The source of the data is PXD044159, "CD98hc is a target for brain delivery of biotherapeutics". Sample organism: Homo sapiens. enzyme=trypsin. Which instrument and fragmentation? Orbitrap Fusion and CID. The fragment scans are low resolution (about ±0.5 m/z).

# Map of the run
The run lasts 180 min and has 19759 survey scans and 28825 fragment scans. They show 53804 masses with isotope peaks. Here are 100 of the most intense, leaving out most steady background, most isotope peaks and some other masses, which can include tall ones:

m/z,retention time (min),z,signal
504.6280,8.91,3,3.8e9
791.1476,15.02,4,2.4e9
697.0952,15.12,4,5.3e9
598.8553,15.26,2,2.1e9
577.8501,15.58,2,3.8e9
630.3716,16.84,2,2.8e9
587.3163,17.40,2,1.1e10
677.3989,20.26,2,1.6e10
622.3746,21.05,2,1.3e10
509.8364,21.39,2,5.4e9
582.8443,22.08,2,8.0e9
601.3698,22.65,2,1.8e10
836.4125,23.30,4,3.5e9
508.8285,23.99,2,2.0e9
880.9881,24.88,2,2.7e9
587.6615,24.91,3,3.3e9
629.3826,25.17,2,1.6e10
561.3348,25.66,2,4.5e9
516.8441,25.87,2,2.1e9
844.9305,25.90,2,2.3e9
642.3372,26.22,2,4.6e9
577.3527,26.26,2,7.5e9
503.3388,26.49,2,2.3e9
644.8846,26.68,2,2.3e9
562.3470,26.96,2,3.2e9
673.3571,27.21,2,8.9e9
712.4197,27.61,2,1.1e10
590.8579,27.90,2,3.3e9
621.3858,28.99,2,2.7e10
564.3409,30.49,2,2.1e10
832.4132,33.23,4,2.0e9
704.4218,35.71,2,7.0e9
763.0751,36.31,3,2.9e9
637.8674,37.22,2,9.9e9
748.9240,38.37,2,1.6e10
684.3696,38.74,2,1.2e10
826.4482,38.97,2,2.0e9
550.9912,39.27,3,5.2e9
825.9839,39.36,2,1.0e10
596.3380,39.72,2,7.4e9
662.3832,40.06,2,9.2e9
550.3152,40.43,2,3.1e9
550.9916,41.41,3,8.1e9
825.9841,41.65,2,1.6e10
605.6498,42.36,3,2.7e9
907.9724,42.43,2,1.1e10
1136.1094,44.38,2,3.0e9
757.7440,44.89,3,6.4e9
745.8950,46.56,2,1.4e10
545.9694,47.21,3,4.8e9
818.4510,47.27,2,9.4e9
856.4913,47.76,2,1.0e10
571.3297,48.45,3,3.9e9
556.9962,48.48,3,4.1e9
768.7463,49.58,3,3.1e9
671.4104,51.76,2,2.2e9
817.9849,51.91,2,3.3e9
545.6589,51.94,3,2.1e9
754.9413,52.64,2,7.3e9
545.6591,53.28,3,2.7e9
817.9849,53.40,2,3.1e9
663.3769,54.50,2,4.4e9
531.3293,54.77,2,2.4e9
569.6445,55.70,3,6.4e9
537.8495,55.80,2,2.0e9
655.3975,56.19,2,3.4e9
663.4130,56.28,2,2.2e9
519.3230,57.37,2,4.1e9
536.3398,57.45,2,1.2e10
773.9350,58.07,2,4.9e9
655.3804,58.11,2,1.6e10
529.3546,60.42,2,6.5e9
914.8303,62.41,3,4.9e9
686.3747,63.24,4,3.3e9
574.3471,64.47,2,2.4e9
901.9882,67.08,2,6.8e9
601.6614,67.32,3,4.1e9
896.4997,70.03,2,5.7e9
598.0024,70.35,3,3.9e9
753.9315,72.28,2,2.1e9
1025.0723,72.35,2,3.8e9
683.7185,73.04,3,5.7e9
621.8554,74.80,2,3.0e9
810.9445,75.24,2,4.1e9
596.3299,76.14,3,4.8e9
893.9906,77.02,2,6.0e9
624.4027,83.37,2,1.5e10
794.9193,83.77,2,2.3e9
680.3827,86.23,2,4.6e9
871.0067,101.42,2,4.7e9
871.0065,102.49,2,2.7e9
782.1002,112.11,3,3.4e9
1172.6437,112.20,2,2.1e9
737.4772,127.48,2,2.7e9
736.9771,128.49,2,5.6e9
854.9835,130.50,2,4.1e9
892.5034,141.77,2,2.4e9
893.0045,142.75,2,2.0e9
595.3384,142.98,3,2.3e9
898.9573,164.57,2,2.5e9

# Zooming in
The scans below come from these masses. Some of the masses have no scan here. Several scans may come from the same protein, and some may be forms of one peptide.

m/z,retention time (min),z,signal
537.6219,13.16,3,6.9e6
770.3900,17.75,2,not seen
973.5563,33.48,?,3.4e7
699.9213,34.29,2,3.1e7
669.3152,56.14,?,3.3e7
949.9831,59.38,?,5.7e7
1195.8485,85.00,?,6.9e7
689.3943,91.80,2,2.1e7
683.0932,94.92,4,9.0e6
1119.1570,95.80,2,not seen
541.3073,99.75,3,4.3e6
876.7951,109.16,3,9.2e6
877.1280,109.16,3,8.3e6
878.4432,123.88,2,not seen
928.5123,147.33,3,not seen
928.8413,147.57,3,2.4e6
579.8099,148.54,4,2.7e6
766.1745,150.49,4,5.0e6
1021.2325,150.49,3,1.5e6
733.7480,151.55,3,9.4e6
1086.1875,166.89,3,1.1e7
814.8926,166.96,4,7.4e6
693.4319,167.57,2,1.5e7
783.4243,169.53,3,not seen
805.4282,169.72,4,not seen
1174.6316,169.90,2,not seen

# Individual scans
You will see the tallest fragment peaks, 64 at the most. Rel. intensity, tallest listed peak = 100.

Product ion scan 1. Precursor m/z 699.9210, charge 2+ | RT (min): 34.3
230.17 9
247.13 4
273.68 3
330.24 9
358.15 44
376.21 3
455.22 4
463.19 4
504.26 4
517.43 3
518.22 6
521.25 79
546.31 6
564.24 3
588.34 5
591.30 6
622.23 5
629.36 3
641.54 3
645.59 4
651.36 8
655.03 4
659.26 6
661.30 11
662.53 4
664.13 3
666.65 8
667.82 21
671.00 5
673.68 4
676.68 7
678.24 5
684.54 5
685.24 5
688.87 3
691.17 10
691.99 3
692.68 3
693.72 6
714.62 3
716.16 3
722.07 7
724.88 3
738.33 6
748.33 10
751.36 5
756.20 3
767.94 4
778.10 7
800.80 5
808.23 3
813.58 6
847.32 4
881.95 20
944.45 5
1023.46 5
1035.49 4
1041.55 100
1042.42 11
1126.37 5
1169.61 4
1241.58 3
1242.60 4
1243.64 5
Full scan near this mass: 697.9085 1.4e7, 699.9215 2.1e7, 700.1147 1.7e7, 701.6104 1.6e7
Marked peaks: 376.21 y1, 463.19 y2, 564.24 y3, 661.30 y4, 748.33 y5, 944.45 y7, 1041.55 y8, 521.25 y8^2+, 358.15 b1, 455.22 b2, 651.36 b4, 738.33 b5, 1023.46 b8, 546.31 y3-H2O, 330.24 a1, 691.17 p-H2O^2+, 1042.42 y8 13C
Proposed sequence: [TMT6plex]-QPPVSPTSK[TMT6plex]
Probability: 99%

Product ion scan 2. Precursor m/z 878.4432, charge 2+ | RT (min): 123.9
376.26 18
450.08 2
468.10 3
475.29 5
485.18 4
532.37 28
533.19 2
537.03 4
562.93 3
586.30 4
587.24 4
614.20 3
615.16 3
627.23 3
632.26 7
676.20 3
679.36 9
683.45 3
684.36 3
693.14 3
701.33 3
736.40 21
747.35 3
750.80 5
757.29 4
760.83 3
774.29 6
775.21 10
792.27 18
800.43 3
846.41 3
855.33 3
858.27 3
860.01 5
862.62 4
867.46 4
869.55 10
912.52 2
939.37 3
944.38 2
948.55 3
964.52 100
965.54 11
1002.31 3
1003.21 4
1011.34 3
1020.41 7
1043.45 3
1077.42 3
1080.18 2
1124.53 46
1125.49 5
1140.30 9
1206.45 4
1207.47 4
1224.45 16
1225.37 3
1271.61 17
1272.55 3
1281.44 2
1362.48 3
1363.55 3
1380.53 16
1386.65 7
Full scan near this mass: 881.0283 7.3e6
Marked peaks: 376.26 y1, 475.29 y2, 532.37 y3, 679.36 y4, 736.40 y5, 867.46 y6, 964.52 y7, 1124.53 y8, 1271.61 y9, 1386.65 y10, 750.80 y11^2+, 800.43 y12^2+, 485.18 b5, 632.26 b6, 792.27 b7, 1020.41 b9, 1077.42 b10, 1224.45 b11, 1281.44 b12, 1380.53 b13, 468.10 b5-NH3, 614.20 b6-H2O, 615.16 b6-NH3, 774.29 b7-H2O, 775.21 b7-NH3, 1002.31 b9-H2O, 1206.45 b11-H2O, 1207.47 b11-NH3, 1362.48 b13-H2O, 869.55 p-H2O^2+, 533.19 y3 13C, 965.54 y7 13C, 1125.49 y8 13C, 1225.37 b11 13C, 1272.55 y9 13C
Proposed sequence: VGVNDFC[Carbamidomethyl]PMGFGVK[TMT6plex]
Probability: 99%

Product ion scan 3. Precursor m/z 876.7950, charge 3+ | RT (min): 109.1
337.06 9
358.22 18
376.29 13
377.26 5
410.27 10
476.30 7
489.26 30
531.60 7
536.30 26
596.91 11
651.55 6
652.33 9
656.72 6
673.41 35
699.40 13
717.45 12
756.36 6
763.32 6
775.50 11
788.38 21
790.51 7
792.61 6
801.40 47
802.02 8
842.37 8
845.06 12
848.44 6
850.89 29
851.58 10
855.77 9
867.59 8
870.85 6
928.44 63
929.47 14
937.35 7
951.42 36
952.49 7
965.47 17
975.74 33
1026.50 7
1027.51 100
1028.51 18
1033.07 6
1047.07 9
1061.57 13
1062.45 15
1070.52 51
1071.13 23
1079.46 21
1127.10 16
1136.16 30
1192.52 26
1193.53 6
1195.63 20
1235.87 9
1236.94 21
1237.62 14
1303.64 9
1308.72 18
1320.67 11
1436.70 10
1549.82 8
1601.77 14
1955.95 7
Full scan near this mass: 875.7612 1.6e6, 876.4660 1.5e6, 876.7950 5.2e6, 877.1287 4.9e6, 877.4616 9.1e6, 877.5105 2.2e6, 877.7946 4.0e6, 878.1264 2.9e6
Marked peaks: 376.29 y1, 536.30 y2, 673.41 y3, 788.38 y4, 951.42 y5, 476.30 y5^2+, 1079.46 y6, 1192.52 y7, 596.91 y7^2+, 1320.67 y8, 717.45 y9^2+, 1601.77 y11, 801.40 y11^2+, 850.89 y12^2+, 937.35 y14^2+, 965.47 y15^2+, 1070.52 y17^2+, 1136.16 y18^2+, 358.22 b1, 489.26 b2, 699.40 b4, 756.36 b5, 928.44 b7, 1027.51 b8, 1195.63 b10, 1308.72 b11, 1436.70 b12, 1549.82 b13, 775.50 b13^2+, 1955.95 b16, 1047.07 b17^2+, 1062.45 y6-NH3, 1303.64 y8-NH3, 792.61 y11-H2O^2+, 1061.57 y17-H2O^2+ or y6-H2O, 1127.10 b18^2+ or y18-H2O^2+, 870.85 p-H2O^3+, 929.47 b7 13C, 952.49 y5 13C, 1028.51 b8 13C, 1193.53 y7 13C
Proposed sequence: [TMT6plex]-QMPIGGDVPALQLQYDHC[Carbamidomethyl]K[TMT6plex]
Probability: 99%

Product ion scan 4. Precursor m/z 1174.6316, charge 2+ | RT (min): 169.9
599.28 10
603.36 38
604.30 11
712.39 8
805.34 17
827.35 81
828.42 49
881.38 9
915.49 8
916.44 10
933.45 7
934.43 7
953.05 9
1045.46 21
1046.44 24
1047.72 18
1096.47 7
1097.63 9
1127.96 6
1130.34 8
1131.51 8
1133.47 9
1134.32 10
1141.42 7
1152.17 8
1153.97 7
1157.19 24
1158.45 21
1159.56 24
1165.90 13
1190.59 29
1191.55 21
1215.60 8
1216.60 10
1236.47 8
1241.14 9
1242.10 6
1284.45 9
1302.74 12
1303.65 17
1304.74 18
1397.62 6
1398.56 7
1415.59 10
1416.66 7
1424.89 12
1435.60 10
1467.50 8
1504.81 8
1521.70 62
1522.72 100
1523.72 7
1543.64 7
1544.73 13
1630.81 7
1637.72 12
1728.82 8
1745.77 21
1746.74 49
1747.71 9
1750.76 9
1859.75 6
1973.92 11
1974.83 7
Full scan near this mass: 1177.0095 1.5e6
Marked peaks: 603.36 y3, 805.34 y5, 933.45 y6, 1046.44 y7, 1133.47 y8, 1190.59 y9, 1303.65 y10, 1521.70 y12, 599.28 b4, 712.39 b5, 827.35 b6, 1045.46 b8, 1158.45 b9, 1215.60 b10, 1415.59 b12, 1543.64 b13, 1630.81 b14, 1745.77 b15, 915.49 y6-H2O, 916.44 y6-NH3, 1504.81 y12-NH3, 1859.75 y15-H2O, 1141.42 b9-NH3, 1397.62 b12-H2O, 1398.56 b12-NH3, 1728.82 b15-NH3, 604.30 y3 13C, 828.42 b6 13C, 1191.55 y9 13C
Proposed sequence: [TMT6plex]-PGSQLDSMLGSLQSDLNK[TMT6plex]
Probability: 99%

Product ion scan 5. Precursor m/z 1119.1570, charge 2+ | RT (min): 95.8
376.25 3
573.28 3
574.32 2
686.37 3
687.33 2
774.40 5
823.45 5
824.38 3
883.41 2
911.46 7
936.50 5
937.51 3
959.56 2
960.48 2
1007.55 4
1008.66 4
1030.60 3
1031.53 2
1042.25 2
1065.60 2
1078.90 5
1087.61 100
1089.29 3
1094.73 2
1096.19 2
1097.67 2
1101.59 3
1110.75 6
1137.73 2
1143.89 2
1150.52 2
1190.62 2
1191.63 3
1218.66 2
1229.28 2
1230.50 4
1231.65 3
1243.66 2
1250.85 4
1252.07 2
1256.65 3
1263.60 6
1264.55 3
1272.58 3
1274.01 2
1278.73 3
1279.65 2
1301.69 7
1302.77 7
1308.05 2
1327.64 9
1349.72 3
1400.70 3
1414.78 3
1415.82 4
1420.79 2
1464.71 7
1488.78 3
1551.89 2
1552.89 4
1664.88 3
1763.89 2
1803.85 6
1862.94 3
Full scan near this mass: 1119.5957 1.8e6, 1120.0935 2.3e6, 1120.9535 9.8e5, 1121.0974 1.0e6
Marked peaks: 376.25 y1, 774.40 y5, 959.56 y7, 1030.60 y8, 1301.69 y11, 1414.78 y12, 1551.89 y13, 1664.88 y14, 573.28 b4, 823.45 b6, 936.50 b7, 1007.55 b8, 1094.73 b9, 1278.73 b11, 1190.62 b10-NH3, 824.38 b6 13C, 937.51 b7 13C, 1031.53 y8 13C, 1279.65 b11 13C
Proposed sequence: [TMT6plex]-GNTALHIASLAGQAEVVK[TMT6plex]
Probability: 99%

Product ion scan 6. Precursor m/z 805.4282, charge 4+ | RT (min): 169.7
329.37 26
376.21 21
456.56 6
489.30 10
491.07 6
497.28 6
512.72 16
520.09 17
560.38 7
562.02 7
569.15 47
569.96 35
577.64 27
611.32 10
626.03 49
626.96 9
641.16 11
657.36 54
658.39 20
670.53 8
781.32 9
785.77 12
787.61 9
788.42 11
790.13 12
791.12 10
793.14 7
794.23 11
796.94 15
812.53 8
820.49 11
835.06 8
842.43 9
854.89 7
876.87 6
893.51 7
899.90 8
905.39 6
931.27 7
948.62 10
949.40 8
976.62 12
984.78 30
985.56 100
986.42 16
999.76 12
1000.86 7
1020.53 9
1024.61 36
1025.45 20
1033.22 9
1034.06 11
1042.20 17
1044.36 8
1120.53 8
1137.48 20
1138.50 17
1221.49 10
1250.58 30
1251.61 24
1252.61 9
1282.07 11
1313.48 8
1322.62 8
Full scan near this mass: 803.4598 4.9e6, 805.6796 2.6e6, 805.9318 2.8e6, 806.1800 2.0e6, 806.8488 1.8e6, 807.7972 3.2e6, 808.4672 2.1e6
Marked peaks: 376.21 y1, 489.30 y2, 560.38 y3, 657.36 y4, 329.37 y4^2+, 842.43 y6, 670.53 y11^2+, 820.49 y14^2+, 984.78 y17^2+, 893.51 b6, 1137.48 b8, 569.15 b8^2+, 1250.58 b9, 1282.07 b22^2+, 1020.53 y8-H2O, 876.87 y15-H2O^2+, 1120.53 b8-NH3, 1024.61 b17-H2O^2+ or b7, 658.39 y4 13C, 1138.50 b8 13C, 1251.61 b9 13C
Proposed sequence: [TMT6plex]-TEFTQGMILPTMNGESVDPVGQPALK[TMT6plex]
Probability: 99%

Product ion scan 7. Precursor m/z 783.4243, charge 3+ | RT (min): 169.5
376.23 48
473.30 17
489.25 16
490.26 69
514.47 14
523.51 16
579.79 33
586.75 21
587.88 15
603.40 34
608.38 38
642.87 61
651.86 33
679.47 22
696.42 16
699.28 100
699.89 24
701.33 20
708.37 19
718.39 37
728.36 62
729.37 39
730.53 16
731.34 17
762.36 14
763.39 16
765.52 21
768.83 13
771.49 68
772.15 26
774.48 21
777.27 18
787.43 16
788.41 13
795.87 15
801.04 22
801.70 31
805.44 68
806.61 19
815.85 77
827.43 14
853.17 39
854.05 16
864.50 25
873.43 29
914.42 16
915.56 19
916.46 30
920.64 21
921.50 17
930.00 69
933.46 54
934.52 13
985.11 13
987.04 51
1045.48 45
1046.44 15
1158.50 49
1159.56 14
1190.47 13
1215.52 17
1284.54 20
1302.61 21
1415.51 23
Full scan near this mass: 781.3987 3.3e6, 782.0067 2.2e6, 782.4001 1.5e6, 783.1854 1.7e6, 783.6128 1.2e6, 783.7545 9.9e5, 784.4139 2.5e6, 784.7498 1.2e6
Same neutral mass as scan 4, at another charge and at about the same time. Shared peaks include that scan's b6, b8, b9, b10, y3, y5, y6 and y9.
Marked peaks: 376.23 y1, 490.26 y2, 603.40 y3, 718.39 y4, 805.44 y5, 933.46 y6, 1190.47 y9, 827.43 b6, 914.42 b7, 1045.48 b8, 1158.50 b9, 579.79 b9^2+, 1215.52 b10, 608.38 b10^2+, 1302.61 b11, 651.86 b11^2+, 708.37 b12^2+, 815.85 b14^2+, 873.43 b15^2+, 930.00 b16^2+, 987.04 b17^2+, 473.30 y2-NH3, 701.33 y4-NH3, 787.43 y5-H2O, 915.56 y6-H2O, 916.46 y6-NH3, 586.75 y9-H2O^2+, 642.87 b11-H2O^2+, 699.28 b12-H2O^2+, 763.39 b13-H2O^2+, 864.50 b15-H2O^2+, 806.61 y5 13C, 934.52 y6 13C, 1046.44 b8 13C, 1159.56 b9 13C
Proposed sequence: [TMT6plex]-PGSQLDSMLGSLQSDLNK[TMT6plex]
Probability: 98%

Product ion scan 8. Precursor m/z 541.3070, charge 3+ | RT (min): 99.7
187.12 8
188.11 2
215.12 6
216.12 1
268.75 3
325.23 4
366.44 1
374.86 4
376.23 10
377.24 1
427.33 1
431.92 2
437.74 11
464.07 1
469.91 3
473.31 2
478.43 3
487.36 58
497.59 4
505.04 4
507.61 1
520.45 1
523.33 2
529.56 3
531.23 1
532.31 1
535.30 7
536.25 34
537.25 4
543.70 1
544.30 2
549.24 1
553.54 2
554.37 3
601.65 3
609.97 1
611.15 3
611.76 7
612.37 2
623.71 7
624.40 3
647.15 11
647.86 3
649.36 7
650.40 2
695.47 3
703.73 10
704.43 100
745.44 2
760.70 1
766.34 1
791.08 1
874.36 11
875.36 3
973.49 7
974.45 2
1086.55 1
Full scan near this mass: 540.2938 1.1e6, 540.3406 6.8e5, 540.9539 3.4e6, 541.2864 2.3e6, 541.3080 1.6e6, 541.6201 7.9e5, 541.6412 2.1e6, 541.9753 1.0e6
Marked peaks: 376.23 y1, 536.25 y2, 268.75 y2^2+, 649.36 y3, 325.23 y3^2+, 374.86 y4^2+, 874.36 b6, 437.74 b6^2+, 973.49 b7, 487.36 b7^2+, 1086.55 b8, 623.71 b9^2+, 377.24 y1 13C, 650.40 y3 13C, 875.36 b6 13C, 974.45 b7 13C
Proposed sequence: [TMT6plex]-MSTPVEVLC[Carbamidomethyl]K[TMT6plex]
Probability: 99%

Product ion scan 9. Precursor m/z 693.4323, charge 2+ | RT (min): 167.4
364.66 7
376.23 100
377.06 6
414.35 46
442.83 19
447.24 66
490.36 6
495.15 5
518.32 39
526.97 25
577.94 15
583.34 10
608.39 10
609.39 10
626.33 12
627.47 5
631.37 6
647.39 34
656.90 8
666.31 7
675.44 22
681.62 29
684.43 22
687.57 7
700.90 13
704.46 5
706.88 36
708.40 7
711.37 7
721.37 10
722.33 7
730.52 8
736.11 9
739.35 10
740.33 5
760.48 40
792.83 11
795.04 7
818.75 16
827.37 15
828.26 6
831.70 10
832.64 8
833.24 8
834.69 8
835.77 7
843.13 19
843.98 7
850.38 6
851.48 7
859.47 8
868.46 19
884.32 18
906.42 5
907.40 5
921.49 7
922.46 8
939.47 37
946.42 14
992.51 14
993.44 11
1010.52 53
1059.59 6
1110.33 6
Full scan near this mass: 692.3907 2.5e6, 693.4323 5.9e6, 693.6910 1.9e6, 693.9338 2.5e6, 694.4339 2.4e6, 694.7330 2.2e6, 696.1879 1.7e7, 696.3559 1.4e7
Marked peaks: 376.23 y1, 447.24 y2, 518.32 y3, 647.39 y4, 760.48 y5, 859.47 y6, 946.42 y7, 1059.59 y8, 626.33 b6, 739.35 b7, 868.46 b8, 939.47 b9, 1010.52 b10, 608.39 b6-H2O, 721.37 b7-H2O, 850.38 b8-H2O, 851.48 b8-NH3, 921.49 b9-H2O, 922.46 b9-NH3, 992.51 b10-H2O, 684.43 p-H2O^2+, 377.06 y1 13C, 627.47 b6 13C, 740.33 b7 13C, 993.44 b10-H2O 13C
Proposed sequence: VNLLSVLEAAK[TMT6plex]
Probability: 99%

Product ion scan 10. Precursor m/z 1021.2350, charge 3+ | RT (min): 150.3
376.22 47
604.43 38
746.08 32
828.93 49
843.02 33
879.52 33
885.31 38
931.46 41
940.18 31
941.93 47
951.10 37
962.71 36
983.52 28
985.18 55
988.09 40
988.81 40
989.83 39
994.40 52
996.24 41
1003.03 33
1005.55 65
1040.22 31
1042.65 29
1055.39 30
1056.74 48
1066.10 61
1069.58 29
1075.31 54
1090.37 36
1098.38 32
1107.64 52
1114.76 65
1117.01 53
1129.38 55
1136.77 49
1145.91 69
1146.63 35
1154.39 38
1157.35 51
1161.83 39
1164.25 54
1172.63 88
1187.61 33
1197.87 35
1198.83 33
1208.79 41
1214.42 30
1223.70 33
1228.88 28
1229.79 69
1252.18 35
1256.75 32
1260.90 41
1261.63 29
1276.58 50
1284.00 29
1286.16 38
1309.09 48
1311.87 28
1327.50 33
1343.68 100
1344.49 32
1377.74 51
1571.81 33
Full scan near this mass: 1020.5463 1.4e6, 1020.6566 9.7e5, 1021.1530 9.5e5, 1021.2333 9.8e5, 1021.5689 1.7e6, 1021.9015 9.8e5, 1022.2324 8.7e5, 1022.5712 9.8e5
Marked peaks: 376.22 y1, 604.43 y3, 931.46 y6, 1161.83 y8, 1276.58 y9, 1377.74 y10, 1571.81 y12, 994.40 y16^2+, 1146.63 b9, 746.08 b12^2+, 843.02 b14^2+, 951.10 b16^2+, 1066.10 b18^2+, 1117.01 b19^2+, 1229.79 b21^2+, 1286.16 b22^2+
Proposed sequence: [TMT6plex]-QGVTPLHLASQEGHTDMVTLLLDK[TMT6plex]
Probability: 99%

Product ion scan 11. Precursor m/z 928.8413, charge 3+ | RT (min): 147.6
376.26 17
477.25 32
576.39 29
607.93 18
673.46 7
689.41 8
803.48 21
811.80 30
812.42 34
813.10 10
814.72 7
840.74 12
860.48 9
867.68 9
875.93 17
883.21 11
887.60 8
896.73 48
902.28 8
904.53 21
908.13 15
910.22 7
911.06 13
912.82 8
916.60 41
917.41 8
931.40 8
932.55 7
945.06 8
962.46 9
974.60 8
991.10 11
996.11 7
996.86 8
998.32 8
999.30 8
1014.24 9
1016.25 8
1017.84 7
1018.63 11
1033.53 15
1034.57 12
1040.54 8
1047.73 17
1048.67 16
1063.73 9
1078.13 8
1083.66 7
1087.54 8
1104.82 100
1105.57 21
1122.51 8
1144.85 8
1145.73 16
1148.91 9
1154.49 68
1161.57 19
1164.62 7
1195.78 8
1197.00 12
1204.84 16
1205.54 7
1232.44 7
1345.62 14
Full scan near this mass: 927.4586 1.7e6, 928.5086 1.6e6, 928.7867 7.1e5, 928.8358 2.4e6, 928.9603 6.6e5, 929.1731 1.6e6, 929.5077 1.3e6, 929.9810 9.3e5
Marked peaks: 376.26 y1, 477.25 y2, 576.39 y3, 689.41 y4, 803.48 y5, 904.53 y6, 1033.53 y7, 1161.57 y9, 962.46 y16^2+, 860.48 b5, 931.40 b6, 1345.62 b10, 673.46 b10^2+, 812.42 b12^2+, 840.74 b13^2+, 875.93 b14^2+, 991.10 b16^2+, 1104.82 b18^2+, 1154.49 b19^2+, 1204.84 b20^2+, 1087.54 y8-NH3, 1195.78 b20-H2O^2+, 1034.57 y7 13C
Proposed sequence: [TMT6plex]-NQM[Oxidation]QIASTLLNYGAETNIVTK[TMT6plex] at M+1
Probability: 99%

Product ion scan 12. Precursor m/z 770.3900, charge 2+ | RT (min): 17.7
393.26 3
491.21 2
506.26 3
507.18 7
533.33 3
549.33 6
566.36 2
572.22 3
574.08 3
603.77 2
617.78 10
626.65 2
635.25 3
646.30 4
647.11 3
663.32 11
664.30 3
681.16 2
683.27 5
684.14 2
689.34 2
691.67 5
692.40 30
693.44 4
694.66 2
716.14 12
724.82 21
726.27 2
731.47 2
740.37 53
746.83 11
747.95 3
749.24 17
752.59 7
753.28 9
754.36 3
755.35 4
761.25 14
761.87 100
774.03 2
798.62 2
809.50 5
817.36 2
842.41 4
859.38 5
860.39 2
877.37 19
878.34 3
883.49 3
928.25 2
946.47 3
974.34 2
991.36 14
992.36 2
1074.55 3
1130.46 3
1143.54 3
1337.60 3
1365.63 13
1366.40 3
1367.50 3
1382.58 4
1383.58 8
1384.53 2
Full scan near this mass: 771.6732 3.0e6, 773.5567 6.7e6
Marked peaks: 681.16 y5, 877.37 y7, 991.36 y8, 393.26 b1, 549.33 b2, 663.32 b3, 946.47 b6, 1074.55 b7, 617.78 b8^2+, 1365.63 b9, 974.34 y8-NH3, 1130.46 y9-NH3, 646.30 b3-NH3, 842.41 b5-NH3, 635.25 a3, 1337.60 a9, 761.25 p-H2O^2+, 878.34 y7 13C, 992.36 y8 13C
Proposed sequence: [TMT6plex]-YRNPVSQC[Carbamidomethyl]MR
Probability: 99%

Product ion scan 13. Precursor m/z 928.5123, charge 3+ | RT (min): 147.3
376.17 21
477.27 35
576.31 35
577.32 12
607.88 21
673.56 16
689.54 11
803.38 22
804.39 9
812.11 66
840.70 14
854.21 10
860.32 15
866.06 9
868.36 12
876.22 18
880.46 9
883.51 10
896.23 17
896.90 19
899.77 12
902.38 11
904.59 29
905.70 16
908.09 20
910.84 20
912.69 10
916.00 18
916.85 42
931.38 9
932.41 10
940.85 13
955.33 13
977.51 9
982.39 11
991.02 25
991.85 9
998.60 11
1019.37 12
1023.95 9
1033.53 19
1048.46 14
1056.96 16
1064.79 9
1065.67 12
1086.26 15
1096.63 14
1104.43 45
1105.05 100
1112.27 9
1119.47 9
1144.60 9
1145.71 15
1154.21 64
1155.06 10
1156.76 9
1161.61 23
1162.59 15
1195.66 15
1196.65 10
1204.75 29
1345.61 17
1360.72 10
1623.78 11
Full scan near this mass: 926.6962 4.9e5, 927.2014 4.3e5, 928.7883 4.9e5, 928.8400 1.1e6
Marked peaks: 376.17 y1, 477.27 y2, 576.31 y3, 689.54 y4, 803.38 y5, 904.59 y6, 1033.53 y7, 1161.61 y9, 883.51 y14^2+, 1156.76 y19^2+, 860.32 b5, 931.38 b6, 1119.47 b8, 1345.61 b10, 673.56 b10^2+, 812.11 b12^2+, 840.70 b13^2+, 876.22 b14^2+, 991.02 b16^2+, 1048.46 b17^2+, 1105.05 b18^2+, 1154.21 b19^2+, 1204.75 b20^2+, 1144.60 y9-NH3, 1195.66 b20-H2O^2+, 577.32 y3 13C, 804.39 y5 13C, 905.70 y6 13C, 1162.59 y9 13C
Proposed sequence: [TMT6plex]-NQM[Oxidation]QIASTLLNYGAETNIVTK[TMT6plex]
Probability: 90%

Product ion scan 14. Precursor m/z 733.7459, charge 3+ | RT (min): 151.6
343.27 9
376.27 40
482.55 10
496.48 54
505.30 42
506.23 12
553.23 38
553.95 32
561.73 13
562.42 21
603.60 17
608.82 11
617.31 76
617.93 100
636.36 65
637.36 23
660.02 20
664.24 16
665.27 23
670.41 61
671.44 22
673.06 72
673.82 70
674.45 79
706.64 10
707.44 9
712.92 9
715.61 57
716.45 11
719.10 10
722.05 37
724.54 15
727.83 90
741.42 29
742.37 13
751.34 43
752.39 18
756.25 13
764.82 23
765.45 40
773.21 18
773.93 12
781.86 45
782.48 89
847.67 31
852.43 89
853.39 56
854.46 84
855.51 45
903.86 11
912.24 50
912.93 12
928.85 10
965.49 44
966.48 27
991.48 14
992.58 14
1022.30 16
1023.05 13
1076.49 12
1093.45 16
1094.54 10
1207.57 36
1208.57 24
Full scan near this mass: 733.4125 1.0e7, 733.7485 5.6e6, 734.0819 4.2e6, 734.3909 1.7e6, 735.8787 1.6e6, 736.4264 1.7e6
Marked peaks: 376.27 y1, 505.30 y2, 636.36 y3, 751.34 y4, 852.43 y5, 965.49 y6, 1093.45 y7, 1207.57 y8, 673.06 y9^2+, 764.82 y11^2+, 928.85 y14^2+, 343.27 b1, 670.41 b4, 741.42 b5, 854.46 b6, 991.48 b7, 496.48 b7^2+, 553.23 b8^2+, 617.31 b9^2+, 724.54 b11^2+, 781.86 b12^2+, 847.67 b13^2+, 912.24 b14^2+, 1076.49 y7-NH3, 506.23 y2 13C, 637.36 y3 13C, 671.44 b4 13C, 742.37 b5 13C, 752.39 y4 13C, 853.39 y5 13C, 855.51 b6 13C, 966.48 y6 13C, 1094.54 y7 13C, 1208.57 y8 13C
Proposed sequence: [TMT6plex]-LLVDAIHNQLTDMEK[TMT6plex] at M+1
Probability: 85%

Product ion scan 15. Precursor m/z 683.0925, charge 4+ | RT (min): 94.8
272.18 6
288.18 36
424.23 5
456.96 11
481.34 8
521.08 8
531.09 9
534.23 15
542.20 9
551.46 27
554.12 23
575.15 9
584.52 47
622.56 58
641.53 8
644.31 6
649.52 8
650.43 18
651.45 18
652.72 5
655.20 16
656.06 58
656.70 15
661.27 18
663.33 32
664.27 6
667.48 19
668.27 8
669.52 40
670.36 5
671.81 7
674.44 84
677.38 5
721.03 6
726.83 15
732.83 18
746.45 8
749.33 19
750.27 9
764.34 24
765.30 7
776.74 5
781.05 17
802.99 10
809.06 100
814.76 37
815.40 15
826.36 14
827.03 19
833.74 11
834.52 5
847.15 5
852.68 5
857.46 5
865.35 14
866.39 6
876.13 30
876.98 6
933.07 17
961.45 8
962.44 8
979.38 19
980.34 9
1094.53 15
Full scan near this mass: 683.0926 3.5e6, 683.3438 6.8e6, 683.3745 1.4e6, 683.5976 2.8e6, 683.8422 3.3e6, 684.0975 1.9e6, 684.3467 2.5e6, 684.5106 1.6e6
Marked peaks: 288.18 y2, 534.23 y4, 663.33 y5, 764.34 y6, 865.35 y7, 979.38 y8, 661.27 y17^3+, 749.33 b4, 669.52 b9^2+, 826.36 b12^2+, 551.46 b12^3+, 876.13 b13^2+, 584.52 b13^3+, 933.07 b14^2+, 622.56 b14^3+, 656.06 b15^3+, 732.83 b17^3+, 814.76 b19^3+, 961.45 y8-H2O, 746.45 y13^2+ or b11^2+, 664.27 y5 13C, 750.27 b4 13C, 765.30 y6 13C, 866.39 y7 13C, 980.34 y8 13C
Proposed sequence: [TMT6plex]-AFWDVHRPVPGC[Carbamidomethyl]VNTTEMDIR
Probability: 99%

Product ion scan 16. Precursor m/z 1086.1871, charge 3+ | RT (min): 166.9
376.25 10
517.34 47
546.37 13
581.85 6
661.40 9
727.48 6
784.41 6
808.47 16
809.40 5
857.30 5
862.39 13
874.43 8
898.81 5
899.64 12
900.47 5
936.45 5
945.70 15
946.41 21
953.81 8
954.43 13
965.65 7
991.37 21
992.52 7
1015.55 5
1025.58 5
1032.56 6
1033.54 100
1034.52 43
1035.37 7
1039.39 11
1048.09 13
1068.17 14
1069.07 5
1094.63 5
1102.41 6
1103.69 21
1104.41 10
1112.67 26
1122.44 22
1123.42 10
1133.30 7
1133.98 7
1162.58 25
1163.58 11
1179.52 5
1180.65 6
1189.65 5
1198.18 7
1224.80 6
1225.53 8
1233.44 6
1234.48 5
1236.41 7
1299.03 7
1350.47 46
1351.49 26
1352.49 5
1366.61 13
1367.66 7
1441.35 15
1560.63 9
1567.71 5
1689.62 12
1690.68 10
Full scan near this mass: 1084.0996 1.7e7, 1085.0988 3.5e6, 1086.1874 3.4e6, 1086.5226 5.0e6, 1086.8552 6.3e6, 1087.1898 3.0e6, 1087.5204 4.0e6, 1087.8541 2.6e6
Marked peaks: 376.25 y1, 546.37 y3, 661.40 y4, 808.47 y5, 936.45 y7, 1033.54 y8, 517.34 y8^2+, 1162.58 y9, 581.85 y9^2+, 1366.61 y11, 727.48 y12^2+, 1567.71 y13, 784.41 y13^2+, 954.43 y16^2+, 1068.17 y19^2+, 1133.98 y20^2+, 1198.18 y21^2+, 862.39 b5, 991.37 b6, 1122.44 b7, 1179.52 b8, 1236.41 b9, 1350.47 b10, 1560.63 b12, 1689.62 b13, 946.41 b15^2+, 1048.09 b17^2+, 1112.67 b18^2+, 1225.53 b21^2+, 1299.03 b22^2+, 1441.35 b25^2+, 1015.55 y8-H2O, 1104.41 b7-H2O, 1103.69 b18-H2O^2+, 1180.65 b20-H2O^2+, 1039.39 y18^2+ or b17-H2O^2+, 809.40 y5 13C, 992.52 b6 13C, 1034.52 y8 13C, 1123.42 b7 13C, 1163.58 y9 13C, 1351.49 b10 13C, 1367.66 y11 13C, 1690.68 b13 13C
Proposed sequence: [TMT6plex]-NMNC[Carbamidomethyl]IEMGGNPLENSGFEPGAFDGLK[TMT6plex]
Probability: 99%

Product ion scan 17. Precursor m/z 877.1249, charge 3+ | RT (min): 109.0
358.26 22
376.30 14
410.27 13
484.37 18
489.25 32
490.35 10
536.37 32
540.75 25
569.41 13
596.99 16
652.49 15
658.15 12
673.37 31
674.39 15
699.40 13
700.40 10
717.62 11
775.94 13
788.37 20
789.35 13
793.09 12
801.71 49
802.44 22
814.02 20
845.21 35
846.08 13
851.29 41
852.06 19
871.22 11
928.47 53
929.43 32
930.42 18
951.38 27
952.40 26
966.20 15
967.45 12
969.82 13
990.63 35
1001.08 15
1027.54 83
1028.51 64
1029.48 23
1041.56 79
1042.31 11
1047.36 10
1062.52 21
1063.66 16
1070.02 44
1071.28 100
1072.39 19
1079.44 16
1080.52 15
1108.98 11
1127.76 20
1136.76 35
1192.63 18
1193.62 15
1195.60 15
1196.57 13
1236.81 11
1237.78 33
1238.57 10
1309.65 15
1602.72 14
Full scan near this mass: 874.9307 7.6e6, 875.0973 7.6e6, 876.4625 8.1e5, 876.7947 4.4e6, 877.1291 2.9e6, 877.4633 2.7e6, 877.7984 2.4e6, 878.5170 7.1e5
Compared with scan 3, the neutral mass is about 0.99 Da heavier. Shared peaks include scan 3's y3, y4, y5, y6, y7, y7^2+, y11^2+ and y12^2+.
Marked peaks: 376.30 y1, 536.37 y2, 673.37 y3, 788.37 y4, 951.38 y5, 1079.44 y6, 1192.63 y7, 596.99 y7^2+, 1602.72 y11, 801.71 y11^2+, 851.29 y12^2+, 966.20 y15^2+, 1071.28 y17^2+, 1136.76 y18^2+, 358.26 b1, 489.25 b2, 699.40 b4, 928.47 b7, 1027.54 b8, 1195.60 b10, 775.94 b13^2+, 793.09 y11-H2O^2+, 1127.76 b18^2+ or y18-H2O^2+, 871.22 p-H2O^3+, 490.35 b2 13C, 674.39 y3 13C, 929.43 b7 13C, 1028.51 b8 13C, 1193.62 y7 13C, 1196.57 b10 13C
Proposed sequence: [TMT6plex]-QMPIGGDVPALQ[Deamidated]LQYDHC[Carbamidomethyl]K[TMT6plex]
Probability: 55%
Competing matches: [TMT6plex]-QMPIGGDVPALQLQ[Deamidated]YDHC[Carbamidomethyl]K[TMT6plex] (20%)
Same sequence; the site is what is uncertain.

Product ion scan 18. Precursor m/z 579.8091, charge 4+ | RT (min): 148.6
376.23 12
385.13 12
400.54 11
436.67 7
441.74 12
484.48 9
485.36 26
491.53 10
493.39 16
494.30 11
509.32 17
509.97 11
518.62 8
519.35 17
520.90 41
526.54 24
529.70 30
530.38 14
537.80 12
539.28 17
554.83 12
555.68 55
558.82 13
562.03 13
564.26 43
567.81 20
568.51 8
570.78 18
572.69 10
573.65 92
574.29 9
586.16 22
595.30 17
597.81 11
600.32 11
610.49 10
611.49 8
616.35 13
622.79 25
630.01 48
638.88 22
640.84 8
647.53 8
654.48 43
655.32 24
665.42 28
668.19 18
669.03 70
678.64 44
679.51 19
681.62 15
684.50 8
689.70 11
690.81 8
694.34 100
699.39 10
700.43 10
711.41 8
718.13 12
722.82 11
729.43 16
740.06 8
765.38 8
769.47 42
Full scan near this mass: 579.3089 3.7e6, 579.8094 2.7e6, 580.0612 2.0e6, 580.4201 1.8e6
Marked peaks: 376.23 y1, 769.47 y4, 564.26 y8^2+, 630.01 y9^2+, 616.35 b4, 729.43 b5, 595.30 b9^2+, 638.88 b10^2+, 718.13 b12^2+, 765.38 b13-H2O^2+, 520.90 b8-H2O^2+ or y7^2+, 665.42 y10^2+ or b11-H2O^2+
Proposed sequence: [TMT6plex]-DISAIEEAMSASLQQHK[TMT6plex]
Probability: 90%

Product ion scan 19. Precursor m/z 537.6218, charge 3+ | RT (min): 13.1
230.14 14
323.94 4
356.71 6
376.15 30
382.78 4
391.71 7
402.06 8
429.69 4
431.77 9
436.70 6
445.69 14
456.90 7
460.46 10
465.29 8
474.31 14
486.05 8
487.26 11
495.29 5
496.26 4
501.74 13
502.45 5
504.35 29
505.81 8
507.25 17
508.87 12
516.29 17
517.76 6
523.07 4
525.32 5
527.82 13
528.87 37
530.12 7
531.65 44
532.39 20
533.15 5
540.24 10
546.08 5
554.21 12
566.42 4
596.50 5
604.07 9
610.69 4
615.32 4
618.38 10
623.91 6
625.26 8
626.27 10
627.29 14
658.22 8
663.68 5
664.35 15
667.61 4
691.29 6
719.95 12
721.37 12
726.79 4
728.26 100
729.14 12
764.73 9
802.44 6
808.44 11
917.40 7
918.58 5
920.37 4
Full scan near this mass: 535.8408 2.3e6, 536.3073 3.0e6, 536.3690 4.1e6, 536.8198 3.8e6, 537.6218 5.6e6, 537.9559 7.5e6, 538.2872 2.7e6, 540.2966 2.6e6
Marked peaks: 376.15 y1, 504.35 y2, 664.35 y3, 721.37 y4, 808.44 y5, 445.69 b6^2+, 474.31 b7^2+, 554.21 b8^2+, 618.38 b9^2+, 487.26 y2-NH3, 626.27 b4-NH3, 465.29 b7-H2O^2+, 531.65 p-H2O^3+
Proposed sequence: [TMT6plex]-RGSLC[Carbamidomethyl]SGC[Carbamidomethyl]QK[TMT6plex]
Probability: 99%

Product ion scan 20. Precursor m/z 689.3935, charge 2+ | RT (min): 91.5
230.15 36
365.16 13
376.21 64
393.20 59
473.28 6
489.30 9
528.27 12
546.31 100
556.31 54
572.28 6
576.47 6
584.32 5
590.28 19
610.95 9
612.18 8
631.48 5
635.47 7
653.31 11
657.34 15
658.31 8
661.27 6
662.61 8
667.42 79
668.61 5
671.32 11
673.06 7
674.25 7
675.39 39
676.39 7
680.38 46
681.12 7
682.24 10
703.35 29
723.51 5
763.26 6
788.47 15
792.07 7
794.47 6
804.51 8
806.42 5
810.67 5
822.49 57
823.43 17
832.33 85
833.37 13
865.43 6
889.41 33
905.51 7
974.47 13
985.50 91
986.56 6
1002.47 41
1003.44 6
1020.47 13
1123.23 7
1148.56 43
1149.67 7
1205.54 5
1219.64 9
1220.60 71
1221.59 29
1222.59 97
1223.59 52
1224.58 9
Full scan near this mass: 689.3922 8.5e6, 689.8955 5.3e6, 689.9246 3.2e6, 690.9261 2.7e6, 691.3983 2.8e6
Marked peaks: 376.21 y1, 489.30 y2, 546.31 y3, 675.39 y4, 822.49 y5, 985.50 y6, 393.20 b1, 556.31 b2, 703.35 b3, 832.33 b4, 889.41 b5, 1002.47 b6, 657.34 y4-H2O, 365.16 a1, 528.27 a2, 974.47 a6, 680.38 p-H2O^2+, 658.31 y4-H2O 13C, 676.39 y4 13C, 823.43 y5 13C, 833.37 b4 13C, 986.56 y6 13C, 1003.44 b6 13C
Proposed sequence: [TMT6plex]-YYFEGIK[TMT6plex]
Probability: 99%

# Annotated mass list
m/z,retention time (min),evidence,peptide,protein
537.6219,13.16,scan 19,[TMT6plex]-RGSLC[Carbamidomethyl]SGC[Carbamidomethyl]QK[TMT6plex],PXN
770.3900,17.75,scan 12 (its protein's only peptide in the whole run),[TMT6plex]-YRNPVSQC[Carbamidomethyl]MR,TARDBP (rests on one peptide)
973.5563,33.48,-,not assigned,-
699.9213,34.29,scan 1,[TMT6plex]-QPPVSPTSK[TMT6plex],ANK2
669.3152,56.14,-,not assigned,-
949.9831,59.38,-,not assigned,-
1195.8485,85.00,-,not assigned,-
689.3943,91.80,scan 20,[TMT6plex]-YYFEGIK[TMT6plex],AHSA1
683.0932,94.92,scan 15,[TMT6plex]-AFWDVHRPVPGC[Carbamidomethyl]VNTTEMDIR,RGS6
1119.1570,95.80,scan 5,[TMT6plex]-GNTALHIASLAGQAEVVK[TMT6plex],ANK2 (or a close relative)
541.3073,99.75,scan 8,[TMT6plex]-MSTPVEVLC[Carbamidomethyl]K[TMT6plex],CSNK1A1 (or a close relative)
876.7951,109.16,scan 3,[TMT6plex]-QMPIGGDVPALQLQYDHC[Carbamidomethyl]K[TMT6plex],UTRN
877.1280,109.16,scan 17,[TMT6plex]-QMPIGGDVPALQ[Deamidated]LQYDHC[Carbamidomethyl]K[TMT6plex] (uncertain),"UTRN, if the peptide is right"
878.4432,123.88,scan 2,VGVNDFC[Carbamidomethyl]PMGFGVK[TMT6plex],BGN
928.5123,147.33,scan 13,[TMT6plex]-NQM[Oxidation]QIASTLLNYGAETNIVTK[TMT6plex],ANK2
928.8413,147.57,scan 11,[TMT6plex]-NQM[Oxidation]QIASTLLNYGAETNIVTK[TMT6plex] at M+1,ANK2
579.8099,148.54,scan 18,[TMT6plex]-DISAIEEAMSASLQQHK[TMT6plex],EXOC4
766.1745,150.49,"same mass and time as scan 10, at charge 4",[TMT6plex]-QGVTPLHLASQEGHTDMVTLLLDK[TMT6plex],ANK2
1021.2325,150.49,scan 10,[TMT6plex]-QGVTPLHLASQEGHTDMVTLLLDK[TMT6plex],ANK2
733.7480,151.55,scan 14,[TMT6plex]-LLVDAIHNQLTDMEK[TMT6plex] at M+1,UFSP2
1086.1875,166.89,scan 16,[TMT6plex]-NMNC[Carbamidomethyl]IEMGGNPLENSGFEPGAFDGLK[TMT6plex],BGN
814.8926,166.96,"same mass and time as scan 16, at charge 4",[TMT6plex]-NMNC[Carbamidomethyl]IEMGGNPLENSGFEPGAFDGLK[TMT6plex],BGN
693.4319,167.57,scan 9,VNLLSVLEAAK[TMT6plex],PRXL2A
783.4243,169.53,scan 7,[TMT6plex]-PGSQLDSMLGSLQSDLNK[TMT6plex],PXN
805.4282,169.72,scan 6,[TMT6plex]-TEFTQGMILPTMNGESVDPVGQPALK[TMT6plex],AHSA1
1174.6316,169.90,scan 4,[TMT6plex]-PGSQLDSMLGSLQSDLNK[TMT6plex],PXN

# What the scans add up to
- Scans 1, 5, 10, 11 and 13: 4 peptides of Ankyrin-2 (ANK2, Q01484). These scans cover residues 97-114, 640-684 and 1972-1980 of its 3957 residues. 1 of the peptides could also come from a close relative.
- Scans 2 and 16: 2 peptides of Biglycan (BGN, P21810). These scans cover residues 184-209 and 315-328 of its 368 residues.
- Scans 4, 7 and 19: 2 peptides of Paxillin (PXN, P49023). These scans cover residues 330-347 and 531-540 of its 591 residues.
- Scans 6 and 20: 2 peptides of Activator of 90 kDa heat shock protein ATPase homolog 1 (AHSA1, O95433). These scans cover residues 157-182 and 322-328 of its 338 residues.